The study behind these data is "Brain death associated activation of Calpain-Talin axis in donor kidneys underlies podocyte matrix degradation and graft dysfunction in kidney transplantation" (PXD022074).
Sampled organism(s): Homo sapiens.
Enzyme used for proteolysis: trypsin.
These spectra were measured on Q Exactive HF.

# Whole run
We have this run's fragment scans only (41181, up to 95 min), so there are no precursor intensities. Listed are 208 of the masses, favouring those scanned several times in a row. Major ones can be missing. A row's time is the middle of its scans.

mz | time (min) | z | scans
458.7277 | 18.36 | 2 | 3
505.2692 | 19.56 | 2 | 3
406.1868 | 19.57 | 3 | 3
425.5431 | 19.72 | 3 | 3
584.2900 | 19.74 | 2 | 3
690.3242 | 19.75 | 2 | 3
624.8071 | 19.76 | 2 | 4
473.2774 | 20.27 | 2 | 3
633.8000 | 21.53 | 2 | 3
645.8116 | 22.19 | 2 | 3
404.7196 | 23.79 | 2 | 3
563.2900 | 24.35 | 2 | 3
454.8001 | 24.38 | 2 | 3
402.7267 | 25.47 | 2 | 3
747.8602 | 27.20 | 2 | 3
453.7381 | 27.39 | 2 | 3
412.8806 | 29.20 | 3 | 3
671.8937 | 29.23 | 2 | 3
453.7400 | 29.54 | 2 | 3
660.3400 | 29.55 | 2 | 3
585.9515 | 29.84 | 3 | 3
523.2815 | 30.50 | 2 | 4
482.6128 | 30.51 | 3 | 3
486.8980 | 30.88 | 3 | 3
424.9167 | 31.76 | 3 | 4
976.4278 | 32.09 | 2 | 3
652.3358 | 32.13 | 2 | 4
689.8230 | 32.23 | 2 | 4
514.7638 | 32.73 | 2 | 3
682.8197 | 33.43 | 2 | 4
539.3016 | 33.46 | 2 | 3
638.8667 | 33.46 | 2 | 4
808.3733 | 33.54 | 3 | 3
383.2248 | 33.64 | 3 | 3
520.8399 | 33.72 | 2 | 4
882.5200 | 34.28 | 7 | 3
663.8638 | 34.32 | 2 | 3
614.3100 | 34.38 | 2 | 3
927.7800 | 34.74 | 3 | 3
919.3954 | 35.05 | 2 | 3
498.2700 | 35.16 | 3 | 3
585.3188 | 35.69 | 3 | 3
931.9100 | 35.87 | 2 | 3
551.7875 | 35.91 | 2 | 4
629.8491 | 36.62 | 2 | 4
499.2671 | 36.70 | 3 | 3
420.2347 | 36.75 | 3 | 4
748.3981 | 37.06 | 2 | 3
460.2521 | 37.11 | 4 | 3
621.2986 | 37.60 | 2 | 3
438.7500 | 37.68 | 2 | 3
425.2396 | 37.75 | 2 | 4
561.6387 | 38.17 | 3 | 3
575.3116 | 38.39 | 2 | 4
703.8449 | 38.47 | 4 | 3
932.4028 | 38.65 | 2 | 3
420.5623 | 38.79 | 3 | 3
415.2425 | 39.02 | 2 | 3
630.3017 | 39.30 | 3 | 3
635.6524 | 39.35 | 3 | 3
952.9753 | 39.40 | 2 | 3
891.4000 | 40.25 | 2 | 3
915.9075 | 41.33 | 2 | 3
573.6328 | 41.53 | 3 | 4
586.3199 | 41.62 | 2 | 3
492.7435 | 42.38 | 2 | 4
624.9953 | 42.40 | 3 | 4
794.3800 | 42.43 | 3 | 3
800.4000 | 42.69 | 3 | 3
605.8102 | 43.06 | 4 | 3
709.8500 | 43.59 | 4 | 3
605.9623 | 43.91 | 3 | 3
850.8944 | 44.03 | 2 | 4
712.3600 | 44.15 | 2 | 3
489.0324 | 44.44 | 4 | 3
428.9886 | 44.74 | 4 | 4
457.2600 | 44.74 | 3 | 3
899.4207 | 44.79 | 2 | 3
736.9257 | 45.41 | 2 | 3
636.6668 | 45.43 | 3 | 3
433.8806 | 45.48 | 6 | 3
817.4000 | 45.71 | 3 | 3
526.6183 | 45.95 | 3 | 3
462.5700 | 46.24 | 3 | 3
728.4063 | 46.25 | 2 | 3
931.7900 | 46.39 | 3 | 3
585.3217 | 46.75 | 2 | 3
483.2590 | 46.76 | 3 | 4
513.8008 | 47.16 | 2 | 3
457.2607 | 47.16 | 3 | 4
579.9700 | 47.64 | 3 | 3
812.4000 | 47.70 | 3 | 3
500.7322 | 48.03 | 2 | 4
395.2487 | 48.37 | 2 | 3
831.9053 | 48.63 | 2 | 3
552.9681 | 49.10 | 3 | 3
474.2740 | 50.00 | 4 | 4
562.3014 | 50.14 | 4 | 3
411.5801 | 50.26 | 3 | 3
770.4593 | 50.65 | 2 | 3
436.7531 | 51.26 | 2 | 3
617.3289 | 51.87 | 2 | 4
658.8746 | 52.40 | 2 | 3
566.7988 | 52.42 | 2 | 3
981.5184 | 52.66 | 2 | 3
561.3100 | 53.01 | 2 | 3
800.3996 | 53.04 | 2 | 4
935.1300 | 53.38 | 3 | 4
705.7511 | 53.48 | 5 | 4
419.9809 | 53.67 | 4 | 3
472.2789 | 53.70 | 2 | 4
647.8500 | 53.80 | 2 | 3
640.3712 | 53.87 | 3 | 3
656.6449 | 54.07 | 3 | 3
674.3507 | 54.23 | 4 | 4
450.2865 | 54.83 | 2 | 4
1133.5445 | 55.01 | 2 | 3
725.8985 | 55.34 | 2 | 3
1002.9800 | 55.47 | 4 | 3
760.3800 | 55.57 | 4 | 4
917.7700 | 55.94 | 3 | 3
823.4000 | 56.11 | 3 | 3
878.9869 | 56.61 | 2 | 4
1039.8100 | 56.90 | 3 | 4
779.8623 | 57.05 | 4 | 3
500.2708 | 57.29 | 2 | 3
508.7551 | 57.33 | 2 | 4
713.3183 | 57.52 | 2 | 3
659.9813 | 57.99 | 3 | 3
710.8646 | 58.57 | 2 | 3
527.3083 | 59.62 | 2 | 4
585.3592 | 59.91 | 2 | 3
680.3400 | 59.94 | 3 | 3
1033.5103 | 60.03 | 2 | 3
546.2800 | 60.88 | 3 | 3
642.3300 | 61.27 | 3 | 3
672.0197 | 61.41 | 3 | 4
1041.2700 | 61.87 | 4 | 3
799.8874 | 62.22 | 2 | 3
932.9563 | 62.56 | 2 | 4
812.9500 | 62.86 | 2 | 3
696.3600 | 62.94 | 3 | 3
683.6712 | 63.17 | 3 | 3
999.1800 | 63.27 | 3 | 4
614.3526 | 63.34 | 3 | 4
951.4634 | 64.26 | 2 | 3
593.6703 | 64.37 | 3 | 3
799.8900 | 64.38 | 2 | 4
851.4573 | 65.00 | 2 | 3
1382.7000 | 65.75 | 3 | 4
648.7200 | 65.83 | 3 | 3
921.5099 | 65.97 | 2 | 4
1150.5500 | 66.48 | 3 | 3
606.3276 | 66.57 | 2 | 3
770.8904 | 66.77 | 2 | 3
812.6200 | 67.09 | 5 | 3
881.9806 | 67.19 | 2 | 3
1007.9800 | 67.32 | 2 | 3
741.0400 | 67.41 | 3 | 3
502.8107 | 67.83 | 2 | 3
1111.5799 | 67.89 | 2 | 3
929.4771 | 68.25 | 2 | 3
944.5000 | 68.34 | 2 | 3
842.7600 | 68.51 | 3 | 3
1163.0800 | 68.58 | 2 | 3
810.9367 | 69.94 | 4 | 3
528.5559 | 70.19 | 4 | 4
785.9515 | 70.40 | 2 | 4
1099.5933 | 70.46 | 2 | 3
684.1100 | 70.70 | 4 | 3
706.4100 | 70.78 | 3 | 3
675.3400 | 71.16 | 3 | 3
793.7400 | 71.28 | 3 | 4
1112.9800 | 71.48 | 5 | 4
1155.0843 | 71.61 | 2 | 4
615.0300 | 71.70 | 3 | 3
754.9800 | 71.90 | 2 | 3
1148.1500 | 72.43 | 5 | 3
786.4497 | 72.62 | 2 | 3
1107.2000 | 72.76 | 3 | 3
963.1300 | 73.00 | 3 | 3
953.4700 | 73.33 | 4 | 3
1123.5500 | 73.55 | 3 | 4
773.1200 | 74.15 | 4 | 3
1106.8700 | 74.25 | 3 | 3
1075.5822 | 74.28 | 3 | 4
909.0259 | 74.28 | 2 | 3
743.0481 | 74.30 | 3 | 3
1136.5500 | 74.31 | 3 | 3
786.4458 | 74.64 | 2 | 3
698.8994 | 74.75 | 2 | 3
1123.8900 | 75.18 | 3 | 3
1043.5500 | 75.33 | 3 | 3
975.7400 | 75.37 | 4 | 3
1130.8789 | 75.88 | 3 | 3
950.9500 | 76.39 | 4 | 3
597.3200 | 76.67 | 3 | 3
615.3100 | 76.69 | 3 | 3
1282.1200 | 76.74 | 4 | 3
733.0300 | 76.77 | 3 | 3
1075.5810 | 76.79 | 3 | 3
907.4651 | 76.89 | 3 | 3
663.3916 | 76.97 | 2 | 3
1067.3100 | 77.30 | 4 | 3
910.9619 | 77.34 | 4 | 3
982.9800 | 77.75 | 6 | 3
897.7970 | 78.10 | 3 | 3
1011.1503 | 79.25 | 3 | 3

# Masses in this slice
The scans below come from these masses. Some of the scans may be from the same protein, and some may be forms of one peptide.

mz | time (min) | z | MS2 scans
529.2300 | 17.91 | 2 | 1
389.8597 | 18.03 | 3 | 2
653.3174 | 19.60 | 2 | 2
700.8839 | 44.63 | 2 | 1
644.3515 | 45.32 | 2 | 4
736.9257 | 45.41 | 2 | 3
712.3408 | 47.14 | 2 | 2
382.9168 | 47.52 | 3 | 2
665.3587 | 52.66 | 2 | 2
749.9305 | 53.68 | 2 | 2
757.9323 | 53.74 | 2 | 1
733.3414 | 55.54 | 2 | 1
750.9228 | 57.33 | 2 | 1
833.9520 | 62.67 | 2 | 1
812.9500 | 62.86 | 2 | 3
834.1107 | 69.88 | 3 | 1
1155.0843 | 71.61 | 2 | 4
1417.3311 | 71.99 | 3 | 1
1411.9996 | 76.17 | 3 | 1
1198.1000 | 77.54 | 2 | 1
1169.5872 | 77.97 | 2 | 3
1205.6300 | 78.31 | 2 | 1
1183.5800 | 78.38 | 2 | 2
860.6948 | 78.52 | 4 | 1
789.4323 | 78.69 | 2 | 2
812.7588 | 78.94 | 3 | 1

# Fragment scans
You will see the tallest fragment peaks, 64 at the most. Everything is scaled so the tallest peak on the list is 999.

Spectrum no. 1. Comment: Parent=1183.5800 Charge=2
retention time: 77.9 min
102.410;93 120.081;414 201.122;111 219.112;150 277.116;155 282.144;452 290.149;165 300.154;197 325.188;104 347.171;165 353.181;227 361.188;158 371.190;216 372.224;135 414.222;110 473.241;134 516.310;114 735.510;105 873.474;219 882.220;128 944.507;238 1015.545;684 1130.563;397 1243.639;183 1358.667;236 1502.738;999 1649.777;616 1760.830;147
Peak identities: 120.081 [imm. F], 201.122 [a_2], 219.112 [internal AF], 282.144 [b_3-H2O], 290.149 [y_2], 300.154 [b_3], 347.171 [internal FAQ], 353.181 [b_4-H2O], 371.190 [b_4], 516.310 [y_4], 873.474 [y_7], 944.507 [y_8], 1015.545 [y_9], 1130.563 [y_10], 1243.639 [y_11], 1358.667 [y_12], 1502.738 [y_14], 1649.777 [y_15], 1760.830 [y_16-NH3]
Assignment: EVAAFAQFGSDLDAATQQLLS(+27.99)R 85%; none of these 15%
Source protein: ATP synthase F(1) complex subunit alpha, mitochondrial (ATP5F1A, P25705)

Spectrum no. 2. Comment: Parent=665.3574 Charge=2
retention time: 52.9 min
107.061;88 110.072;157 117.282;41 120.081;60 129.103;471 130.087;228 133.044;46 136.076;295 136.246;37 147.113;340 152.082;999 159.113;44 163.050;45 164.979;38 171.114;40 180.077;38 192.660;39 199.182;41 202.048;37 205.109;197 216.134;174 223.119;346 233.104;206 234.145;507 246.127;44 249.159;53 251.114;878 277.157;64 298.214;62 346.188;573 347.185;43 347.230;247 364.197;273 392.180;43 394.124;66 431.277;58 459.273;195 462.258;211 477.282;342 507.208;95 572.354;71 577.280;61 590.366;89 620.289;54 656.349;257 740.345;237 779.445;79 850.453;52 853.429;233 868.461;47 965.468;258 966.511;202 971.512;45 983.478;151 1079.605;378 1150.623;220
Peak identities: 110.072 [imm. H], 129.103 [y_1-H2O], 130.087 [y_1-NH3], 136.076 [imm. Y], 147.113 [y_1], 152.082 [a_1], 180.077 [b_1], 216.134 [y_2-H2O], 223.119 [a_2], 233.104 [b_2-H2O], 234.145 [y_2], 249.159 [internal IY-CO], 251.114 [b_2], 277.157 [internal IY], 298.214 [internal ALI], 346.188 [b_3-H2O], 347.230 [y_3], 364.197 [b_3], 392.180 [internal IYD], 394.124 [internal YDD], 459.273 [b_4-H2O], 462.258 [y_4], 477.282 [b_4], 507.208 [internal IYDD], 572.354 [b_5-H2O], 577.280 [y_5], 590.366 [b_5], 656.349 [precursor-H2O^2+], 740.345 [y_6], 850.453 [b_7-H2O], 853.429 [y_7], 868.461 [b_7], 965.468 [b_8-H2O], 966.511 [y_8], 983.478 [b_8], 1079.605 [y_9], 1150.623 [y_10]
Assignment: (+42.01)-HALIIYDDLSK 85%; none of these 15%
Source protein: ATP synthase F(1) complex subunit alpha, mitochondrial (ATP5F1A, P25705)

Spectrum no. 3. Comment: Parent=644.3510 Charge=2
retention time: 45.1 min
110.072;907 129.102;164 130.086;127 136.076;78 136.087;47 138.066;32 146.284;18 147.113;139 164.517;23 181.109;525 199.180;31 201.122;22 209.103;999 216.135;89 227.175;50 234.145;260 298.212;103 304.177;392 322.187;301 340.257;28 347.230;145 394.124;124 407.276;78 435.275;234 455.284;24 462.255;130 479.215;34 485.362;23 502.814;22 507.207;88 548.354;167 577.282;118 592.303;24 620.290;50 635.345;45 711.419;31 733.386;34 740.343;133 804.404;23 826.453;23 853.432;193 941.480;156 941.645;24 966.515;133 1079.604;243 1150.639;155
Relative to scan 2, this peptide measures about 42.01 Da lighter. The peaks in common include that scan's y_3, y_4, y_5, y_6, y_7, y_8, y_9 and y_10. Moved by the same mass: scan 2's b_2 to 209.103, b_3 to 322.187, b_4 to 435.275, b_5 to 548.354, b_7 to 826.453.
Peak identities: 110.072 [imm. H], 129.102 [y_1-H2O], 130.086 [y_1-NH3], 136.076 [imm. Y], 147.113 [y_1], 181.109 [a_2], 199.180 [internal LI-CO], 201.122 [internal LS], 209.103 [b_2], 216.135 [y_2-H2O], 227.175 [internal LI], 234.145 [y_2], 298.212 [internal ALI], 304.177 [b_3-H2O], 322.187 [b_3], 340.257 [internal LII], 347.230 [y_3], 394.124 [internal YDD], 407.276 [a_4], 435.275 [b_4], 462.255 [y_4], 507.207 [internal IYDD], 548.354 [b_5], 577.282 [y_5], 635.345 [precursor-H2O^2+], 711.419 [b_6], 740.343 [y_6], 826.453 [b_7], 853.432 [y_7], 941.480 [b_8], 966.515 [y_8], 1079.604 [y_9], 1150.639 [y_10]
Assignment: HALIIYDDLSK 99%
Source protein: ATP synthase F(1) complex subunit alpha, mitochondrial (ATP5F1A, P25705)

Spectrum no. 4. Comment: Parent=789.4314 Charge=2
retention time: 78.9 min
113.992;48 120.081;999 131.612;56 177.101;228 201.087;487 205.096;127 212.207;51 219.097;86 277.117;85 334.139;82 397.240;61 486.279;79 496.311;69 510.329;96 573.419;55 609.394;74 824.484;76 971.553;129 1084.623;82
Peak identities: 120.081 [imm. F], 177.101 [internal GF-CO], 201.087 [y_2-H2O], 205.096 [internal GF], 219.097 [y_2], 277.117 [internal FE], 334.139 [internal GFE], 397.240 [b_3], 486.279 [b_8^2+], 510.329 [b_4], 609.394 [b_5], 824.484 [b_7], 971.553 [b_8], 1084.623 [b_9]
Assignment: (+26.02)-LKEIVTNFLAGFEA 85%; none of these 15%
Source protein: ATP synthase F(1) complex subunit alpha, mitochondrial (ATP5F1A, P25705)

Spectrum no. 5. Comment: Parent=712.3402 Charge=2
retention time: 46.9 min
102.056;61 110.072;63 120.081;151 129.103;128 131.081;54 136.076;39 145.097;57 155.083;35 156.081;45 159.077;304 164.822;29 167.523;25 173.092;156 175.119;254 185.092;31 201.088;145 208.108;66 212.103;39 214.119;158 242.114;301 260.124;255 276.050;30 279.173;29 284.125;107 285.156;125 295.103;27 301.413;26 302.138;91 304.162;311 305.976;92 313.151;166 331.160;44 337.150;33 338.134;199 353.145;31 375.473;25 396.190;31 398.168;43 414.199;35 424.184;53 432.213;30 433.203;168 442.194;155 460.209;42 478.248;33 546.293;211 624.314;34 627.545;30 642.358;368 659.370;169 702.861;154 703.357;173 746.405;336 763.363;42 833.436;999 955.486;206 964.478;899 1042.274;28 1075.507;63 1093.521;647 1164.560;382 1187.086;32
Peak identities: 102.056 [imm. E], 131.081 [a_2], 145.097 [internal TA-CO], 155.083 [internal TA-H2O], 159.077 [b_2], 173.092 [internal TA], 175.119 [y_1], 201.088 [internal AE], 242.114 [b_3-H2O], 260.124 [b_3], 304.162 [y_2], 313.151 [b_4-H2O], 331.160 [b_4], 433.203 [y_3], 442.194 [b_5-H2O], 460.209 [b_5], 546.293 [y_4], 659.370 [y_5], 746.405 [y_6], 833.436 [y_7], 964.478 [y_8], 1075.507 [y_9-H2O], 1093.521 [y_9], 1164.560 [y_10]
Assignment: TGTAEMSSILEER 99%
Source protein: ATP synthase F(1) complex subunit alpha, mitochondrial (ATP5F1A, P25705)

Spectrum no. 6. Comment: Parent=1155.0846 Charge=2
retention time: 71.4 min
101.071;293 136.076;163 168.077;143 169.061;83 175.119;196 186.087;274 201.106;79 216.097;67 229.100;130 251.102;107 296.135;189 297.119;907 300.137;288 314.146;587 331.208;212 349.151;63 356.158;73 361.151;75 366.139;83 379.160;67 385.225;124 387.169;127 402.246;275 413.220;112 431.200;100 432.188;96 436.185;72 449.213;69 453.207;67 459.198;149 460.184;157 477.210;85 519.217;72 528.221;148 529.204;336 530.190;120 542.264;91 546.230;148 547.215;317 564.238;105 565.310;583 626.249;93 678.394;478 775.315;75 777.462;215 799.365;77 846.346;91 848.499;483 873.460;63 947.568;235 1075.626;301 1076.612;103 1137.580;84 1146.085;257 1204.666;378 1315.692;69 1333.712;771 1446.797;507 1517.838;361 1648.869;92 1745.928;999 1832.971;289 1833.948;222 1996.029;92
Peak identities: 101.071 [a_1], 136.076 [imm. Y], 168.077 [b_2-H2O], 169.061 [b_2-NH3], 175.119 [y_1], 186.087 [b_2], 201.106 [internal PM-CO], 229.100 [internal PM], 251.102 [internal YS], 296.135 [b_3-H2O], 297.119 [b_3-NH3], 300.137 [internal PMA], 314.146 [b_3], 331.208 [y_3], 349.151 [internal GQY], 361.151 [internal QYS-H2O], 379.160 [internal QYS], 387.169 [internal SPMA], 402.246 [y_4], 413.220 [internal PMAI], 436.185 [internal GQYS], 449.213 [a_4], 459.198 [b_4-H2O], 460.184 [b_4-NH3], 477.210 [b_4], 542.264 [internal PMAIE], 546.230 [b_5-H2O], 547.215 [b_5-NH3], 564.238 [b_5], 565.310 [y_5], 678.394 [y_6], 775.315 [b_7-NH3], 777.462 [y_7], 846.346 [b_8-NH3], 848.499 [y_8], 873.460 [y_16^2+], 947.568 [y_9], 1075.626 [y_10], 1146.085 [precursor-H2O^2+], 1204.666 [y_11], 1315.692 [y_12-H2O], 1333.712 [y_12], 1446.797 [y_13], 1517.838 [y_14], 1648.869 [y_15], 1745.928 [y_16], 1832.971 [y_17], 1996.029 [y_18]
Assignment: QGQYSPMAIEEQVAVIYAGVR 99%
Source protein: ATP synthase F(1) complex subunit alpha, mitochondrial (ATP5F1A, P25705)

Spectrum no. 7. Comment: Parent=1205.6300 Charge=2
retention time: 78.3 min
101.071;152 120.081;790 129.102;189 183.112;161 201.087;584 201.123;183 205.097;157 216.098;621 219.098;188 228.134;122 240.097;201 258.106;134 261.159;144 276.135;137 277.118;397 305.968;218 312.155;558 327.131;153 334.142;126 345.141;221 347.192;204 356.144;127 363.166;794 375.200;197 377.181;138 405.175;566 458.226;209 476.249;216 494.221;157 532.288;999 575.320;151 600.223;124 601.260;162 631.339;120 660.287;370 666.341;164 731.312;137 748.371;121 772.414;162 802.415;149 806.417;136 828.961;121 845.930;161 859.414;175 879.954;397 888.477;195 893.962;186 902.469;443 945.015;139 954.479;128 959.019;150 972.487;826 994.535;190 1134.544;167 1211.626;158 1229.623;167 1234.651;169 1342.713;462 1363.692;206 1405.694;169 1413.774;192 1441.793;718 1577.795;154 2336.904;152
Relative to scan 4, this peptide measures about 832.40 Da heavier. The peaks in common include that scan's y_2. Shifted by that mass, divided by the ion's charge: scan 4's b_3 to 1229.623 (b_11 here), b_4 to 1342.713 (b_12 here), b_5 to 1441.793 (b_13 here), b_8^2+ to 902.469 (b_16^2+ here).
Peak identities: 101.071 [imm. Q], 120.081 [imm. F], 183.112 [b_2-H2O], 201.087 [y_2-H2O], 201.123 [b_2], 205.097 [internal GF], 216.098 [internal QS], 219.098 [y_2], 240.097 [internal EQ-H2O], 258.106 [internal EQ], 261.159 [internal FL], 276.135 [internal AGF], 277.118 [internal FE], 312.155 [b_3-H2O], 327.131 [internal SEQ-H2O], 334.142 [internal GFE], 345.141 [internal SEQ], 363.166 [internal TNF], 375.200 [internal NFL], 405.175 [y_4-H2O], 458.226 [b_4], 476.249 [internal TNFL], 494.221 [y_5], 660.287 [b_6], 731.312 [b_7], 859.414 [b_8], 893.962 [b_16-NH3^2+], 902.469 [b_16^2+], 954.479 [b_9-H2O], 959.019 [b_17^2+], 972.487 [b_9], 994.535 [b_18^2+], 1211.626 [b_11-H2O], 1229.623 [b_11], 1342.713 [b_12], 1441.793 [b_13]
Assignment: ISEQSDAKLKEIVTNFLAGFEA 99%
Source protein: ATP synthase F(1) complex subunit alpha, mitochondrial (ATP5F1A, P25705)

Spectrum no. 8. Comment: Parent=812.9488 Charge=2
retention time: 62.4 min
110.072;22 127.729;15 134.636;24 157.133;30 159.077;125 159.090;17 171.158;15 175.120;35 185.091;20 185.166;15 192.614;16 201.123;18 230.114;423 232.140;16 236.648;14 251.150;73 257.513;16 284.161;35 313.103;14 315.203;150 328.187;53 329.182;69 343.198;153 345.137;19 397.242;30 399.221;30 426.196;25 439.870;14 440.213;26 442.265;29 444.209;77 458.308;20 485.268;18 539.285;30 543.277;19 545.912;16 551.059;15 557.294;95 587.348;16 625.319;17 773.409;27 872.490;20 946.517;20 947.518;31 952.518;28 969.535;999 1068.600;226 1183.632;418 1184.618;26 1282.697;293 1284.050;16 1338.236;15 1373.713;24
Peak identities: 159.077 [b_2], 175.120 [y_1], 230.114 [b_3], 232.140 [y_2], 315.203 [a_4], 328.187 [internal IVD], 343.198 [b_4], 399.221 [internal AIVD], 442.265 [b_5], 458.308 [y_4], 485.268 [y_9^2+], 539.285 [b_6-H2O], 557.294 [b_6], 587.348 [y_5], 625.319 [internal PVGEEL], 773.409 [y_7], 872.490 [y_8], 952.518 [y_9-NH3], 969.535 [y_9], 1068.600 [y_10], 1183.632 [y_11], 1282.697 [y_12]
Assignment: TGAIVDVPVGEELLGR 99%
Source protein: ATP synthase F(1) complex subunit alpha, mitochondrial (ATP5F1A, P25705)

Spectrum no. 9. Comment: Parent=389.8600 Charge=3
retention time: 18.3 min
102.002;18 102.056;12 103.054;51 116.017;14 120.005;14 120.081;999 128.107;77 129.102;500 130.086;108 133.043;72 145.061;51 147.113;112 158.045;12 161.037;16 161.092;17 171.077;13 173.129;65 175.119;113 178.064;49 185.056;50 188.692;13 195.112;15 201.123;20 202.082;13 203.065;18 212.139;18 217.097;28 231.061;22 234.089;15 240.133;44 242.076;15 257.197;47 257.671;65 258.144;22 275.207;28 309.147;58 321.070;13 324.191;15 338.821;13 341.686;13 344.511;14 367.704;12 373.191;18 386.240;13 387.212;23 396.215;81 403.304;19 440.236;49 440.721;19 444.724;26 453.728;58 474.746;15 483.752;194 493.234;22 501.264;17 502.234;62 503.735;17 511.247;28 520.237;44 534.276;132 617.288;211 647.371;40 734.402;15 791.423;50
Peak identities: 102.056 [imm. E], 120.081 [imm. F], 129.102 [y_1-H2O], 130.086 [y_1-NH3], 145.061 [internal GS], 147.113 [y_1], 185.056 [internal SD-H2O], 203.065 [internal SD], 240.133 [internal EK-H2O], 257.197 [y_2-H2O], 257.671 [y_4-H2O^2+], 258.144 [internal EK], 275.207 [y_2], 324.191 [y_5^2+], 367.704 [y_6^2+], 386.240 [internal EKK], 387.212 [y_7-H2O^2+], 396.215 [y_7^2+], 403.304 [y_3], 444.724 [y_8-H2O^2+], 453.728 [y_8^2+], 501.264 [internal DEKK], 647.371 [y_5], 734.402 [y_6], 791.423 [y_7]
Assignment: FNDGSDEKKK 99%
Source protein: ATP synthase F(1) complex subunit alpha, mitochondrial (ATP5F1A, P25705)

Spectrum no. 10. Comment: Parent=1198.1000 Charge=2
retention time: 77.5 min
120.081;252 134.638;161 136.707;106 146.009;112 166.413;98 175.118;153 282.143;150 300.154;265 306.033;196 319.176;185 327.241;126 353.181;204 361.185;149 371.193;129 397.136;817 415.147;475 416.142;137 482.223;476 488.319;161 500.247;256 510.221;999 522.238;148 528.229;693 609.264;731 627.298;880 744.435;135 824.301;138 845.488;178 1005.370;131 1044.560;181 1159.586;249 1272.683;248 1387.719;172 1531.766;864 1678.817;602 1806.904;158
Peak identities: 120.081 [imm. F], 175.118 [y_1], 282.143 [b_3-H2O], 300.154 [b_3], 353.181 [b_4-H2O], 361.185 [internal AAFA], 371.193 [b_4], 488.319 [y_4], 500.247 [b_5-H2O], 744.435 [y_6], 845.488 [y_7], 1159.586 [y_10], 1272.683 [y_11], 1387.719 [y_12], 1531.766 [y_14], 1678.817 [y_15], 1806.904 [y_16]
Assignment: EVAAFAQFGSDLD(+57.02)AATQQLLSR 40%; none of these 60%
Source protein: ATP synthase F(1) complex subunit alpha, mitochondrial (ATP5F1A, P25705), if the peptide is right

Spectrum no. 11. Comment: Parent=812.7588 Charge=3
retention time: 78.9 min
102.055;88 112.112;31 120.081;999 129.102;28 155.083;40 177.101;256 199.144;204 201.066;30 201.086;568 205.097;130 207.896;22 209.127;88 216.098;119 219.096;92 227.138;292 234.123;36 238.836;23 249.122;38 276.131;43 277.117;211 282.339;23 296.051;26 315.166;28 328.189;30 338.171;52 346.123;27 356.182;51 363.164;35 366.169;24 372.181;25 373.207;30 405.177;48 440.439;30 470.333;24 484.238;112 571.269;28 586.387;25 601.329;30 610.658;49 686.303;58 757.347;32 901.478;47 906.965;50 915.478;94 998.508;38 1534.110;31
Peak identities: 102.055 [imm. E], 112.112 [a_1], 120.081 [imm. F], 177.101 [internal GF-CO], 199.144 [a_2], 201.086 [y_2-H2O], 205.097 [internal GF], 209.127 [b_2-H2O], 216.098 [internal QS], 219.096 [y_2], 227.138 [b_2], 249.122 [internal FE-CO], 276.131 [internal AGF], 277.117 [internal FE], 315.166 [internal DAK], 328.189 [a_3], 338.171 [b_3-H2O], 356.182 [b_3], 363.164 [internal TNF], 366.169 [y_3], 405.177 [y_4-H2O], 484.238 [b_4], 571.269 [b_5], 686.303 [b_6], 757.347 [b_7], 906.965 [b_16-NH3^2+], 915.478 [b_16^2+], 998.508 [b_9]
Assignment: (+26.02)-ISEQSDAKLKEIVTNFLAGFEA 40%; none of these 60%
Source protein: ATP synthase F(1) complex subunit alpha, mitochondrial (ATP5F1A, P25705), if the peptide is right

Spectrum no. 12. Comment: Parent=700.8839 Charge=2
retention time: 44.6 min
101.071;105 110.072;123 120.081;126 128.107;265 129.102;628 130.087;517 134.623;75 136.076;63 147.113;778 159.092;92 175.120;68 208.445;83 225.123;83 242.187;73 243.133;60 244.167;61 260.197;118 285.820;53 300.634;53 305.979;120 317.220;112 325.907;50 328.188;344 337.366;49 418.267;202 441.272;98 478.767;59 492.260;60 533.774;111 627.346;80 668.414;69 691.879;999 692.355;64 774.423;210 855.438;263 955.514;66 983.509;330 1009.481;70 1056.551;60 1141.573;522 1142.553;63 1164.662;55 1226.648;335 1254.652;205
Peak identities: 101.071 [imm. Q], 128.107 [a_1], 129.102 [y_1-H2O], 130.087 [y_1-NH3], 147.113 [y_1], 225.123 [b_2-H2O], 242.187 [y_2-H2O], 243.133 [b_2], 260.197 [y_2], 317.220 [y_3], 418.267 [y_4], 492.260 [b_8^2+], 533.774 [b_9-H2O^2+], 627.346 [b_5], 691.879 [precursor-H2O^2+], 774.423 [y_7], 855.438 [b_7], 983.509 [b_8], 1141.573 [b_10], 1254.652 [b_11]
Assignment: (+42.01)-ISVREPMQTGIK 85%; none of these 15%
Source protein: ATP synthase F(1) complex subunit alpha, mitochondrial (ATP5F1A, P25705)

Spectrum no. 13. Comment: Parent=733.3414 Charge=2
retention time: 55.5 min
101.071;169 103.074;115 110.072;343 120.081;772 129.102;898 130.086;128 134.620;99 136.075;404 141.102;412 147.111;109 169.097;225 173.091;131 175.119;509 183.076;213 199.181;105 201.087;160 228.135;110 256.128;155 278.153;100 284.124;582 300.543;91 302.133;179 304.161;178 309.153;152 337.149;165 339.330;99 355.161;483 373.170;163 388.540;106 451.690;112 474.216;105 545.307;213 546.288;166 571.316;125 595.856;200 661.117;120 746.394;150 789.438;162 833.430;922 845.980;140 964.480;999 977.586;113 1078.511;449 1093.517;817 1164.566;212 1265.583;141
Compared with scan 5, the neutral mass is about 42.00 Da heavier. The peaks in common include scan 5's y_1, y_2, y_4, y_6, y_7, y_8, y_9 and y_10. Moved by the same mass: scan 5's b_3 to 302.133, b_4 to 373.170.
Peak identities: 173.091 [a_2], 175.119 [y_1], 183.076 [b_2-H2O], 201.087 [b_2], 284.124 [b_3-H2O], 302.133 [b_3], 304.161 [y_2], 355.161 [b_4-H2O], 373.170 [b_4], 546.288 [y_4], 746.394 [y_6], 833.430 [y_7], 964.480 [y_8], 1093.517 [y_9], 1164.566 [y_10], 1265.583 [y_11]
Assignment: (+42.01)-TGTAEMSSILEER 85%; none of these 15%
Source protein: ATP synthase F(1) complex subunit alpha, mitochondrial (ATP5F1A, P25705)

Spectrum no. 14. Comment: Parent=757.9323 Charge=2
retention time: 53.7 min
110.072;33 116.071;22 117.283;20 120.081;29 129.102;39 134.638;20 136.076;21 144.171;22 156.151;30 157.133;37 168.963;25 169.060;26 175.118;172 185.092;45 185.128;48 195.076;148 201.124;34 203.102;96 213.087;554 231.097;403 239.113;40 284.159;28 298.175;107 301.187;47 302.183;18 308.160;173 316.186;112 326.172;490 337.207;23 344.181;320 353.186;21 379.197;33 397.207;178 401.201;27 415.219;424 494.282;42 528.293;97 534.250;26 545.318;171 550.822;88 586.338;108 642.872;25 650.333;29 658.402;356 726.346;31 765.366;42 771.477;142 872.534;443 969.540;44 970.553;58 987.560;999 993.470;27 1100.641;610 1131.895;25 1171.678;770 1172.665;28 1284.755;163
Peak identities: 116.071 [a_1], 157.133 [internal IA-CO], 175.118 [y_1], 185.128 [internal IA], 201.124 [internal SI], 203.102 [a_2], 213.087 [b_2-H2O], 231.097 [b_2], 316.186 [a_3], 326.172 [b_3-H2O], 344.181 [b_3], 397.207 [b_4-H2O], 401.201 [internal AIDT], 415.219 [b_4], 494.282 [y_8^2+], 528.293 [b_5], 545.318 [y_4], 550.822 [y_9^2+], 586.338 [y_10^2+], 658.402 [y_5], 771.477 [y_6], 872.534 [y_7], 969.540 [y_8-H2O], 970.553 [b_9], 987.560 [y_8], 1100.641 [y_9], 1171.678 [y_10], 1284.755 [y_11]
Assignment: (+42.01)-TSIAIDTIINQKR 80%; none of these 20%
Source protein: ATP synthase F(1) complex subunit alpha, mitochondrial (ATP5F1A, P25705), if the peptide is right

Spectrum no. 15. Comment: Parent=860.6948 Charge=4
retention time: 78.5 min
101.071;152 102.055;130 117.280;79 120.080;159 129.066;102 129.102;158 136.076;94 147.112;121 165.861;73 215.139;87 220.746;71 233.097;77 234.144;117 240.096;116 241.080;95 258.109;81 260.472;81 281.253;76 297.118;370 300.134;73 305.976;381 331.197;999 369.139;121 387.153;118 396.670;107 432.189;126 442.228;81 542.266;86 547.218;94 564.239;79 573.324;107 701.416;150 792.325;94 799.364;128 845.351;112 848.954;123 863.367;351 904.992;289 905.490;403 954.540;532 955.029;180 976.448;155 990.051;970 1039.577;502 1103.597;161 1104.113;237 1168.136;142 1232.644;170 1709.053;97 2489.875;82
Peak identities: 101.071 [a_1], 102.055 [imm. E], 129.066 [internal AG], 129.102 [y_1-H2O], 136.076 [imm. Y], 147.112 [y_1], 234.144 [y_2], 240.096 [internal EQ-H2O], 258.109 [internal EQ], 297.118 [b_3-NH3], 300.134 [internal PMA], 331.197 [y_3], 442.228 [y_4-H2O], 542.266 [internal PMAIE], 547.218 [b_5-NH3], 564.239 [b_5], 573.324 [y_5], 701.416 [y_6], 792.325 [b_7], 845.351 [b_8-H2O], 863.367 [b_8], 904.992 [y_16^2+], 905.490 [y_16^2+ 13C], 954.540 [y_17^2+], 976.448 [b_9], 990.051 [y_18^2+], 1039.577 [y_19^2+], 1103.597 [y_20^2+], 1168.136 [y_21^2+], 1232.644 [y_22^2+]
Assignment: QGQYSPMAIEEQVAVIYAGVRGYLDKLEPSK 99%
Source protein: ATP synthase F(1) complex subunit alpha, mitochondrial (ATP5F1A, P25705)

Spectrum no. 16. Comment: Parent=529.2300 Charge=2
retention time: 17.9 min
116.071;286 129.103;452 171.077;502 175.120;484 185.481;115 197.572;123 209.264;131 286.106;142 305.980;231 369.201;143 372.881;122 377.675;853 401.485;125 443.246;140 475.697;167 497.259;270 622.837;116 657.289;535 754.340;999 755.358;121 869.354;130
Peak identities: 171.077 [b_2-H2O], 175.120 [y_1], 286.106 [b_3-H2O], 369.201 [y_3], 377.675 [y_6^2+], 497.259 [y_4], 657.289 [y_5], 754.340 [y_6]
Assignment: STDPC(+57.02)QGHR 99%
Source protein: Guanine nucleotide exchange factor for Rab-3A (RAB3IL1, Q8TBN0)

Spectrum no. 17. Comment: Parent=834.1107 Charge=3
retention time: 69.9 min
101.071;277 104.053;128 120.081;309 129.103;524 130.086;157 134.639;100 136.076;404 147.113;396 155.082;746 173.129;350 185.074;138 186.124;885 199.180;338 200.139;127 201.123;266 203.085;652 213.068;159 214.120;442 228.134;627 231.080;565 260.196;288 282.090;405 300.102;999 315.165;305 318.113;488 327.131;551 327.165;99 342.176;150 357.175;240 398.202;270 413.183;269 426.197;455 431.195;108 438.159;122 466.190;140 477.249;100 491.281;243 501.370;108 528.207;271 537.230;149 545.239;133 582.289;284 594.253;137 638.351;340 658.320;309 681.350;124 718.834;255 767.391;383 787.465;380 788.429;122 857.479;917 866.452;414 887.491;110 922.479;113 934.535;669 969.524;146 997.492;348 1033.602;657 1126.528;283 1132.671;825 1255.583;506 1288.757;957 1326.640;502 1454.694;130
Peak identities: 104.053 [imm. M], 120.081 [imm. F], 129.103 [y_1-H2O], 130.086 [y_1-NH3], 147.113 [y_1], 173.129 [internal SL-CO], 186.124 [internal NV-CO], 200.139 [internal LN-CO], 201.123 [internal SL], 203.085 [a_2], 213.068 [b_2-H2O], 214.120 [internal NV], 228.134 [internal LN], 231.080 [b_2], 260.196 [y_2], 300.102 [b_3-H2O], 315.165 [internal SLN], 318.113 [b_3], 327.131 [internal PDN], 357.175 [internal NLE], 413.183 [b_4-H2O], 426.197 [internal PDNV], 431.195 [b_4], 501.370 [y_4], 528.207 [b_5-NH3], 545.239 [b_5], 582.289 [internal PDNVGV], 658.320 [b_6], 787.465 [y_7], 857.479 [y_16^2+], 934.535 [y_8], 1033.602 [y_9], 1132.671 [y_10], 1288.757 [y_12]
Assignment: (+26.02)-GM(+15.99)SLNLEPDNVGVVVFGNDKLIK 90%
Source protein: ATP synthase F(1) complex subunit alpha, mitochondrial (ATP5F1A, P25705)

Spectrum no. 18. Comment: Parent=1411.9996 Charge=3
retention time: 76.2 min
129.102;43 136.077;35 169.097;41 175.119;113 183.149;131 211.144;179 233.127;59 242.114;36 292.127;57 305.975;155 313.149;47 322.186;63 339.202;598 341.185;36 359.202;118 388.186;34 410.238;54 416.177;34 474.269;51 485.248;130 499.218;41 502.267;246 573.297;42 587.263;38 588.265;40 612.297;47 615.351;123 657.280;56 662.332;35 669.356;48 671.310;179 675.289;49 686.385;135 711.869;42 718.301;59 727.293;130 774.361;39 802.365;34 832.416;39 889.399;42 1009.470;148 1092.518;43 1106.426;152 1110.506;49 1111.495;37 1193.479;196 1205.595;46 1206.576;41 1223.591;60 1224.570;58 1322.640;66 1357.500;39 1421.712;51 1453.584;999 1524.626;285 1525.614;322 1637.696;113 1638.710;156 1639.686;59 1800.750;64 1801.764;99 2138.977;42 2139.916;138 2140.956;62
Peak identities: 136.077 [imm. Y], 169.097 [internal AP], 175.119 [y_1], 183.149 [internal PL-CO], 211.144 [internal PL], 292.127 [internal QY], 322.186 [y_2], 339.202 [internal PLQ], 410.238 [internal APLQ], 485.248 [y_3], 502.267 [internal PLQY], 587.263 [b_6], 612.297 [b_11^2+], 671.310 [y_5], 686.385 [internal PLQYLA], 718.301 [b_7], 727.293 [y_12^2+], 802.365 [y_6], 832.416 [b_16-NH3^2+], 889.399 [y_7], 1009.470 [b_9], 1092.518 [b_10-H2O], 1106.426 [y_9], 1110.506 [b_10], 1193.479 [y_10], 1205.595 [b_11-H2O], 1206.576 [b_11-NH3], 1223.591 [b_11], 1322.640 [b_12], 1421.712 [b_13], 1453.584 [y_12], 1524.626 [y_13], 1637.696 [y_14], 1638.710 [y_14 13C], 1800.750 [y_15], 1801.764 [y_15 13C], 2138.977 [y_18]
Assignment: LTDADAMKYTIVVSATASDAAPLQYLAPYSGC(+57.02)SMGEYFR 99%
Source protein: ATP synthase F(1) complex subunit alpha, mitochondrial (ATP5F1A, P25705)

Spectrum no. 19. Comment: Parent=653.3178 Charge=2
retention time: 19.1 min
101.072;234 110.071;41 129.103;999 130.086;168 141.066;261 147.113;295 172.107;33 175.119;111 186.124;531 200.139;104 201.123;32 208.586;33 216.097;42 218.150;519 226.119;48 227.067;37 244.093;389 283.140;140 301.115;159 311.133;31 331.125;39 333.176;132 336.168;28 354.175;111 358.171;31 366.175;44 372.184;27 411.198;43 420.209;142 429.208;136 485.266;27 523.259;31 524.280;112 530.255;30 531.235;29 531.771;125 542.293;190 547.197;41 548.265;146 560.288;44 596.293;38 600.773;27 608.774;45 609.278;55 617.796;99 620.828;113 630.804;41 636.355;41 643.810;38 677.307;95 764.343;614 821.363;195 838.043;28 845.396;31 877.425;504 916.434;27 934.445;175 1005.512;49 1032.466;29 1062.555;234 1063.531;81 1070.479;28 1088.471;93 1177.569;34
Peak identities: 101.072 [a_1], 129.103 [y_1-H2O], 130.086 [y_1-NH3], 147.113 [y_1], 186.124 [internal GK], 200.139 [y_2-H2O], 201.123 [y_2-NH3], 216.097 [a_2], 218.150 [y_2], 244.093 [b_2], 301.115 [b_3], 331.125 [internal QSD], 333.176 [y_3], 411.198 [b_4-H2O], 420.209 [y_4], 429.208 [b_4], 523.259 [y_10-NH3^2+], 524.280 [b_5-H2O], 530.255 [y_5-H2O], 531.235 [y_5-NH3], 531.771 [y_10^2+], 542.293 [b_5], 548.265 [y_5], 677.307 [y_6], 764.343 [y_7], 877.425 [y_8], 1005.512 [y_9], 1062.555 [y_10], 1070.479 [b_10-H2O], 1088.471 [b_10], 1177.569 [y_11]
Assignment: (+57.02)-ADGKISEQSDAK 50%; AD(+57.02)GKISEQSDAK 25%; none of these 25%
Localization is not certain.
Source protein: ATP synthase F(1) complex subunit alpha, mitochondrial (ATP5F1A, P25705), if the peptide is right

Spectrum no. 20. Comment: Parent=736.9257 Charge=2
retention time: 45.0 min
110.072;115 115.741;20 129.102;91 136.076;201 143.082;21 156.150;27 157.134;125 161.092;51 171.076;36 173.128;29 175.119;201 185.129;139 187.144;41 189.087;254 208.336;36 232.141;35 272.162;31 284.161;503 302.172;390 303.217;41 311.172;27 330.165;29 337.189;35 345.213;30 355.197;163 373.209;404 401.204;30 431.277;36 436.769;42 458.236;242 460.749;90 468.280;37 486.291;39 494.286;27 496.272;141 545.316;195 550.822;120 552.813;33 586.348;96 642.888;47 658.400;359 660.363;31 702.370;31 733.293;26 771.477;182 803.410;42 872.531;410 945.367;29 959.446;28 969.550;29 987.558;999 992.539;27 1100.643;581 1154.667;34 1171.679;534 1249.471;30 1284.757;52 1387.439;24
Peak identities: 157.134 [internal IA-CO], 161.092 [a_2], 171.076 [b_2-H2O], 175.119 [y_1], 185.129 [internal IA], 189.087 [b_2], 272.162 [internal SIA], 284.161 [b_3-H2O], 302.172 [b_3], 303.217 [y_2], 330.165 [internal IDT], 345.213 [a_4], 355.197 [b_4-H2O], 373.209 [b_4], 401.204 [internal AIDT], 431.277 [y_3], 436.769 [y_7^2+], 468.280 [b_5-H2O], 486.291 [b_5], 494.286 [y_8^2+], 545.316 [y_4], 550.822 [y_9^2+], 586.348 [y_10^2+], 642.888 [y_11^2+], 658.400 [y_5], 702.370 [b_7], 771.477 [y_6], 872.531 [y_7], 969.550 [y_8-H2O], 987.558 [y_8], 1100.643 [y_9], 1154.667 [y_10-NH3], 1171.679 [y_10], 1284.757 [y_11]
Assignment: TSIAIDTIINQKR 99%
Source protein: ATP synthase F(1) complex subunit alpha, mitochondrial (ATP5F1A, P25705)

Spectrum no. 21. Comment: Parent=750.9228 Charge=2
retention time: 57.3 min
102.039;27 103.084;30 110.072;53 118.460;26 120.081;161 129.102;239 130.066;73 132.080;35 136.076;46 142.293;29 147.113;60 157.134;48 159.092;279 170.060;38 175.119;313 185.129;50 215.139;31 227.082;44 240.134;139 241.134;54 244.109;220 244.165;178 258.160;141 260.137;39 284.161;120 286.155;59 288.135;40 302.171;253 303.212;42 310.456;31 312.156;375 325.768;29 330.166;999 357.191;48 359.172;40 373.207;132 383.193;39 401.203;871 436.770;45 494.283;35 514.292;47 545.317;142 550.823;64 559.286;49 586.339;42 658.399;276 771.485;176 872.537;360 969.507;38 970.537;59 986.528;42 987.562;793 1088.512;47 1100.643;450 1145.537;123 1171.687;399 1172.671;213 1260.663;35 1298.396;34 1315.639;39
Compared with scan 20, this peptide measures about 27.99 Da heavier. Recurring here: scan 20's y_7, y_7^2+, y_8, y_8^2+, y_9, y_9^2+, y_10 and y_10^2+. Shifted by that mass: that scan's b_3 to 330.166, b_4 to 401.203, b_5 to 514.292.
Peak identities: 157.134 [internal IA-CO], 175.119 [y_1], 185.129 [internal IA], 215.139 [internal TI], 302.171 [a_3], 303.212 [y_2], 312.156 [b_3-H2O], 330.166 [b_3], 373.207 [a_4], 383.193 [b_4-H2O], 401.203 [b_4], 436.770 [y_7^2+], 494.283 [y_8^2+], 514.292 [b_5], 545.317 [y_4], 550.823 [y_9^2+], 586.339 [y_10^2+], 658.399 [y_5], 771.485 [y_6], 872.537 [y_7], 970.537 [y_8-NH3], 987.562 [y_8], 1100.643 [y_9], 1171.687 [y_10]
Assignment: (+27.99)-TSIAIDTIINQKR 50%; TS(+27.99)IAIDTIINQKR 30%; T(+27.99)SIAIDTIINQKR 10%
Localization is not certain.
Source protein: ATP synthase F(1) complex subunit alpha, mitochondrial (ATP5F1A, P25705)

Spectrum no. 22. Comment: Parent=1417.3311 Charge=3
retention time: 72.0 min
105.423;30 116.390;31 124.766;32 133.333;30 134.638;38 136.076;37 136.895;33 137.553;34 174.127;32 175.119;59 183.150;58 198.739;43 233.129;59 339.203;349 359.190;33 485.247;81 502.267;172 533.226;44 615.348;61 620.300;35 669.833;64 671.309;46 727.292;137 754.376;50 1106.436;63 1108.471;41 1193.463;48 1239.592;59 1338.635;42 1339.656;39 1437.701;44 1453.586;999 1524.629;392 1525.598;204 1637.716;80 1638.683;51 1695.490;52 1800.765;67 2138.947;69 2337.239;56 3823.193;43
Relative to scan 18, the neutral mass is about 15.99 Da heavier. Shared peaks include scan 18's y_9, y_10, y_12, y_12^2+, y_13, y_14, y_15 and y_18. Moved by the same mass, divided by the ion's charge: scan 18's b_11 to 1239.592, b_11^2+ to 620.300, b_12 to 1338.635, b_13 to 1437.701.
Peak identities: 136.076 [imm. Y], 175.119 [y_1], 339.203 [internal PLQ], 359.190 [internal VSAT], 485.247 [y_3], 502.267 [internal PLQY], 615.348 [internal PLQYL], 620.300 [b_11^2+], 669.833 [b_12^2+], 671.309 [y_5], 727.292 [y_12^2+], 754.376 [b_14-NH3^2+], 1106.436 [y_9], 1193.463 [y_10], 1239.592 [b_11], 1338.635 [b_12], 1437.701 [b_13], 1453.586 [y_12], 1524.629 [y_13], 1637.716 [y_14], 1800.765 [y_15], 2138.947 [y_18]
Assignment: LTDADAM(+15.99)KYTIVVSATASDAAPLQYLAPYSGC(+57.02)SMGEYFR 90%
Source protein: ATP synthase F(1) complex subunit alpha, mitochondrial (ATP5F1A, P25705)

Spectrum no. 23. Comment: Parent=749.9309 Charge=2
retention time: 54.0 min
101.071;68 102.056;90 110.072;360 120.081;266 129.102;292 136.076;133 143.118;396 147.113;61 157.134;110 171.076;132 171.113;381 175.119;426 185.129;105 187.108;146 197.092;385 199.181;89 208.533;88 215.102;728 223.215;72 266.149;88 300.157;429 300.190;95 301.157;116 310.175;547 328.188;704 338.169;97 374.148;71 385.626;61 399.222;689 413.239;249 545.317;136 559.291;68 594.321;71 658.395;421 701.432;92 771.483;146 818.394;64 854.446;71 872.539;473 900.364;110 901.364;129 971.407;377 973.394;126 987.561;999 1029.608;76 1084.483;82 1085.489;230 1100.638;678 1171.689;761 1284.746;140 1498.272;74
Relative to scan 20, this peptide measures about 26.01 Da heavier. The peaks in common include that scan's y_4, y_5, y_6, y_7, y_8, y_9, y_10 and y_11. Shifted by that mass: that scan's b_2 to 215.102, b_3 to 328.188, b_4 to 399.222.
Peak identities: 101.071 [imm. Q], 157.134 [internal IA-CO], 175.119 [y_1], 185.129 [internal IA], 187.108 [a_2], 197.092 [b_2-H2O], 215.102 [b_2], 300.157 [internal AID], 300.190 [a_3], 310.175 [b_3-H2O], 328.188 [b_3], 399.222 [b_4], 413.239 [internal IAID], 545.317 [y_4], 658.395 [y_5], 771.483 [y_6], 872.539 [y_7], 987.561 [y_8], 1100.638 [y_9], 1171.689 [y_10], 1284.746 [y_11]
Assignment: (+26.02)-TSIAIDTIINQKR 90%
Source protein: ATP synthase F(1) complex subunit alpha, mitochondrial (ATP5F1A, P25705)

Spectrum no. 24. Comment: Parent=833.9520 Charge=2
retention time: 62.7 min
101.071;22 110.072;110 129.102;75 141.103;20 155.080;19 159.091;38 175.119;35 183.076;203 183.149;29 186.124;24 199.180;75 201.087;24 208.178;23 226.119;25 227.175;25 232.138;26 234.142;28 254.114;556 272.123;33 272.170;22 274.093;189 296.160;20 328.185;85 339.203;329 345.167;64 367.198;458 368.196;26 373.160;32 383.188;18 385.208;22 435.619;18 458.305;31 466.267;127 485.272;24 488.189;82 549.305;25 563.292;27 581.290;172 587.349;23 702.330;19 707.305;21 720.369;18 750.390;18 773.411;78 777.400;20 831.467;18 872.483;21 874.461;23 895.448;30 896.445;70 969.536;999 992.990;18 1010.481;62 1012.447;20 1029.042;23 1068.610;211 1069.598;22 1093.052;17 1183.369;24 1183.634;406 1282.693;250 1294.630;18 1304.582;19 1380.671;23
Against scan 8, the neutral mass is about 42.01 Da heavier. The peaks in common include that scan's y_5, y_7, y_8, y_9, y_9^2+, y_10, y_11 and y_12. Shifted by that mass: that scan's b_2 to 201.087, b_3 to 272.123, b_4 to 385.208.
Peak identities: 175.119 [y_1], 183.076 [b_2-H2O], 199.180 [internal LL-CO], 201.087 [b_2], 227.175 [internal LL], 232.138 [y_2], 254.114 [b_3-H2O], 272.123 [b_3], 328.185 [internal IVD], 367.198 [b_4-H2O], 385.208 [b_4], 458.305 [y_4], 466.267 [b_5-H2O], 485.272 [y_9^2+], 581.290 [b_6-H2O], 587.349 [y_5], 773.411 [y_7], 777.400 [b_8-H2O], 872.483 [y_8], 969.536 [y_9], 1068.610 [y_10], 1183.634 [y_11], 1282.693 [y_12]
Assignment: (+42.01)-TGAIVDVPVGEELLGR 55%; none of these 45%
Source protein: ATP synthase F(1) complex subunit alpha, mitochondrial (ATP5F1A, P25705), if the peptide is right

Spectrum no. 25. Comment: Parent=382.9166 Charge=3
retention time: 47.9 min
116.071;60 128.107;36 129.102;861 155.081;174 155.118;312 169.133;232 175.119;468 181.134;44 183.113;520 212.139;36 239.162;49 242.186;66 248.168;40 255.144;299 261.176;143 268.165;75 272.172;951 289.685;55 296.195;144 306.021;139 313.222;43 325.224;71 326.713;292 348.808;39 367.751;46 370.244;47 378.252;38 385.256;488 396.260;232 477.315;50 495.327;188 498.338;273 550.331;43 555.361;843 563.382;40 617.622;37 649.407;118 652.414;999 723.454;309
Peak identities: 155.081 [internal PG], 155.118 [a_2], 175.119 [y_1], 183.113 [b_2], 239.162 [b_5-H2O^2+], 242.186 [internal LK], 248.168 [b_5^2+], 255.144 [y_2-NH3], 268.165 [internal PGI], 272.172 [y_2], 296.195 [b_3], 313.222 [internal LKA], 326.713 [y_6^2+], 370.244 [internal GLKA], 385.256 [y_3], 477.315 [b_5-H2O], 495.327 [b_5], 498.338 [y_4], 555.361 [y_5], 649.407 [b_7], 652.414 [y_6], 723.454 [y_7]
Assignment: (+26.02)-VGLKAPGIIPR 90%
Source protein: ATP synthase F(1) complex subunit alpha, mitochondrial (ATP5F1A, P25705)

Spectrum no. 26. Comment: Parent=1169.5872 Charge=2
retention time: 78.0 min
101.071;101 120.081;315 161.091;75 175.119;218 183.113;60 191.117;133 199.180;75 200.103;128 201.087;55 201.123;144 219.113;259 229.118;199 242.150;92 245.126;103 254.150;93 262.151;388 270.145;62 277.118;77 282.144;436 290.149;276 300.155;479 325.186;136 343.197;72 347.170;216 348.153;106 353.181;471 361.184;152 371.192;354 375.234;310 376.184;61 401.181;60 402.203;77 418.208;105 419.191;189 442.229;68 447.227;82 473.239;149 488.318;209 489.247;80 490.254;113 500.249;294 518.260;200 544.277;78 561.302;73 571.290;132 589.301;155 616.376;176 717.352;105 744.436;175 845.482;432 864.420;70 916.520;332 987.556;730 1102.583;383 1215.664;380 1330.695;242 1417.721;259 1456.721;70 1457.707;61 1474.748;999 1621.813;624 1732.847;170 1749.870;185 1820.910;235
Relative to scan 1, this peptide measures about 27.99 Da lighter. Recurring here: that scan's b_3 and b_4. Shifted by that mass: scan 1's y_4 to 488.318, y_7 to 845.482, y_8 to 916.520, y_9 to 987.556, y_10 to 1102.583.
Peak identities: 101.071 [imm. Q], 120.081 [imm. F], 175.119 [y_1], 191.117 [internal AF-CO], 200.103 [internal AQ], 201.123 [a_2], 219.113 [internal AF], 229.118 [b_2], 242.150 [internal QL], 245.126 [y_2-NH3], 262.151 [y_2], 282.144 [b_3-H2O], 290.149 [internal AAF], 300.155 [b_3], 343.197 [a_4], 347.170 [internal FAQ], 353.181 [b_4-H2O], 361.184 [internal AAFA], 371.192 [b_4], 375.234 [y_3], 418.208 [internal AFAQ], 488.318 [y_4], 500.249 [b_5-H2O], 518.260 [b_5], 561.302 [a_6], 571.290 [b_6-H2O], 589.301 [b_6], 616.376 [y_5], 717.352 [b_7], 744.436 [y_6], 845.482 [y_7], 864.420 [b_8], 916.520 [y_8], 987.556 [y_9], 1102.583 [y_10], 1215.664 [y_11], 1330.695 [y_12], 1417.721 [y_13], 1457.707 [y_14-NH3], 1474.748 [y_14], 1621.813 [y_15], 1732.847 [y_16-NH3], 1749.870 [y_16], 1820.910 [y_17]
Assignment: EVAAFAQFGSDLDAATQQLLSR 99%
Source protein: ATP synthase F(1) complex subunit alpha, mitochondrial (ATP5F1A, P25705)

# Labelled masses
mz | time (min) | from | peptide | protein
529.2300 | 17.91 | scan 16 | STDPC(+57.02)QGHR | RAB3IL1
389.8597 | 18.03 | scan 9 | FNDGSDEKKK | ATP5F1A
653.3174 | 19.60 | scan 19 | (+57.02)-ADGKISEQSDAK (uncertain) | ATP5F1A, if the peptide is right
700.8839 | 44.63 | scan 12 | (+42.01)-ISVREPMQTGIK | ATP5F1A
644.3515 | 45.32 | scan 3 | HALIIYDDLSK | ATP5F1A
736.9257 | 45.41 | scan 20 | TSIAIDTIINQKR | ATP5F1A
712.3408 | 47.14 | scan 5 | TGTAEMSSILEER | ATP5F1A
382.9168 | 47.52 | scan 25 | (+26.02)-VGLKAPGIIPR | ATP5F1A
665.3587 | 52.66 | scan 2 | (+42.01)-HALIIYDDLSK | ATP5F1A
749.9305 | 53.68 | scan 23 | (+26.02)-TSIAIDTIINQKR | ATP5F1A
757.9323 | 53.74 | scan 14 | (+42.01)-TSIAIDTIINQKR (uncertain) | ATP5F1A, if the peptide is right
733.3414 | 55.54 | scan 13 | (+42.01)-TGTAEMSSILEER | ATP5F1A
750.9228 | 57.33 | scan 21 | (+27.99)-TSIAIDTIINQKR (site uncertain) | ATP5F1A
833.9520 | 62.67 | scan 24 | (+42.01)-TGAIVDVPVGEELLGR (uncertain) | ATP5F1A, if the peptide is right
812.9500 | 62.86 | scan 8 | TGAIVDVPVGEELLGR | ATP5F1A
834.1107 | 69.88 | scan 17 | (+26.02)-GM(+15.99)SLNLEPDNVGVVVFGNDKLIK | ATP5F1A
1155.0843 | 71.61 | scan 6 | QGQYSPMAIEEQVAVIYAGVR | ATP5F1A
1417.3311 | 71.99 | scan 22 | LTDADAM(+15.99)KYTIVVSATASDAAPLQYLAPYSGC(+57.02)SMGEYFR | ATP5F1A
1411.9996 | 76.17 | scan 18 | LTDADAMKYTIVVSATASDAAPLQYLAPYSGC(+57.02)SMGEYFR | ATP5F1A
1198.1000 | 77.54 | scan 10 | EVAAFAQFGSDLD(+57.02)AATQQLLSR (only a guess) | ATP5F1A, if the peptide is right
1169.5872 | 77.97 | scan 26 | EVAAFAQFGSDLDAATQQLLSR | ATP5F1A
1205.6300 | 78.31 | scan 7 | ISEQSDAKLKEIVTNFLAGFEA | ATP5F1A
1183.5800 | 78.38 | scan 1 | EVAAFAQFGSDLDAATQQLLS(+27.99)R | ATP5F1A
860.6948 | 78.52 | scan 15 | QGQYSPMAIEEQVAVIYAGVRGYLDKLEPSK | ATP5F1A
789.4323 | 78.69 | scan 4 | (+26.02)-LKEIVTNFLAGFEA | ATP5F1A
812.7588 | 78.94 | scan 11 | (+26.02)-ISEQSDAKLKEIVTNFLAGFEA (only a guess) | ATP5F1A, if the peptide is right

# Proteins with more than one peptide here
- Scans 1, 2, 3, 4, 5, 6, 7, 8, 9, 12, 13, 15, 17, 18, 20, 21, 22, 23, 25 and 26: 14 peptides of ATP synthase F(1) complex subunit alpha, mitochondrial (ATP5F1A, P25705). These scans cover residues 46-58, 104-126, 134-149, 172-194, 219-241, 263-301, 306-316, 442-463, 473-503 and 532-553 of its 553 residues. Scans 10, 11, 14, 19 and 24 may belong here too.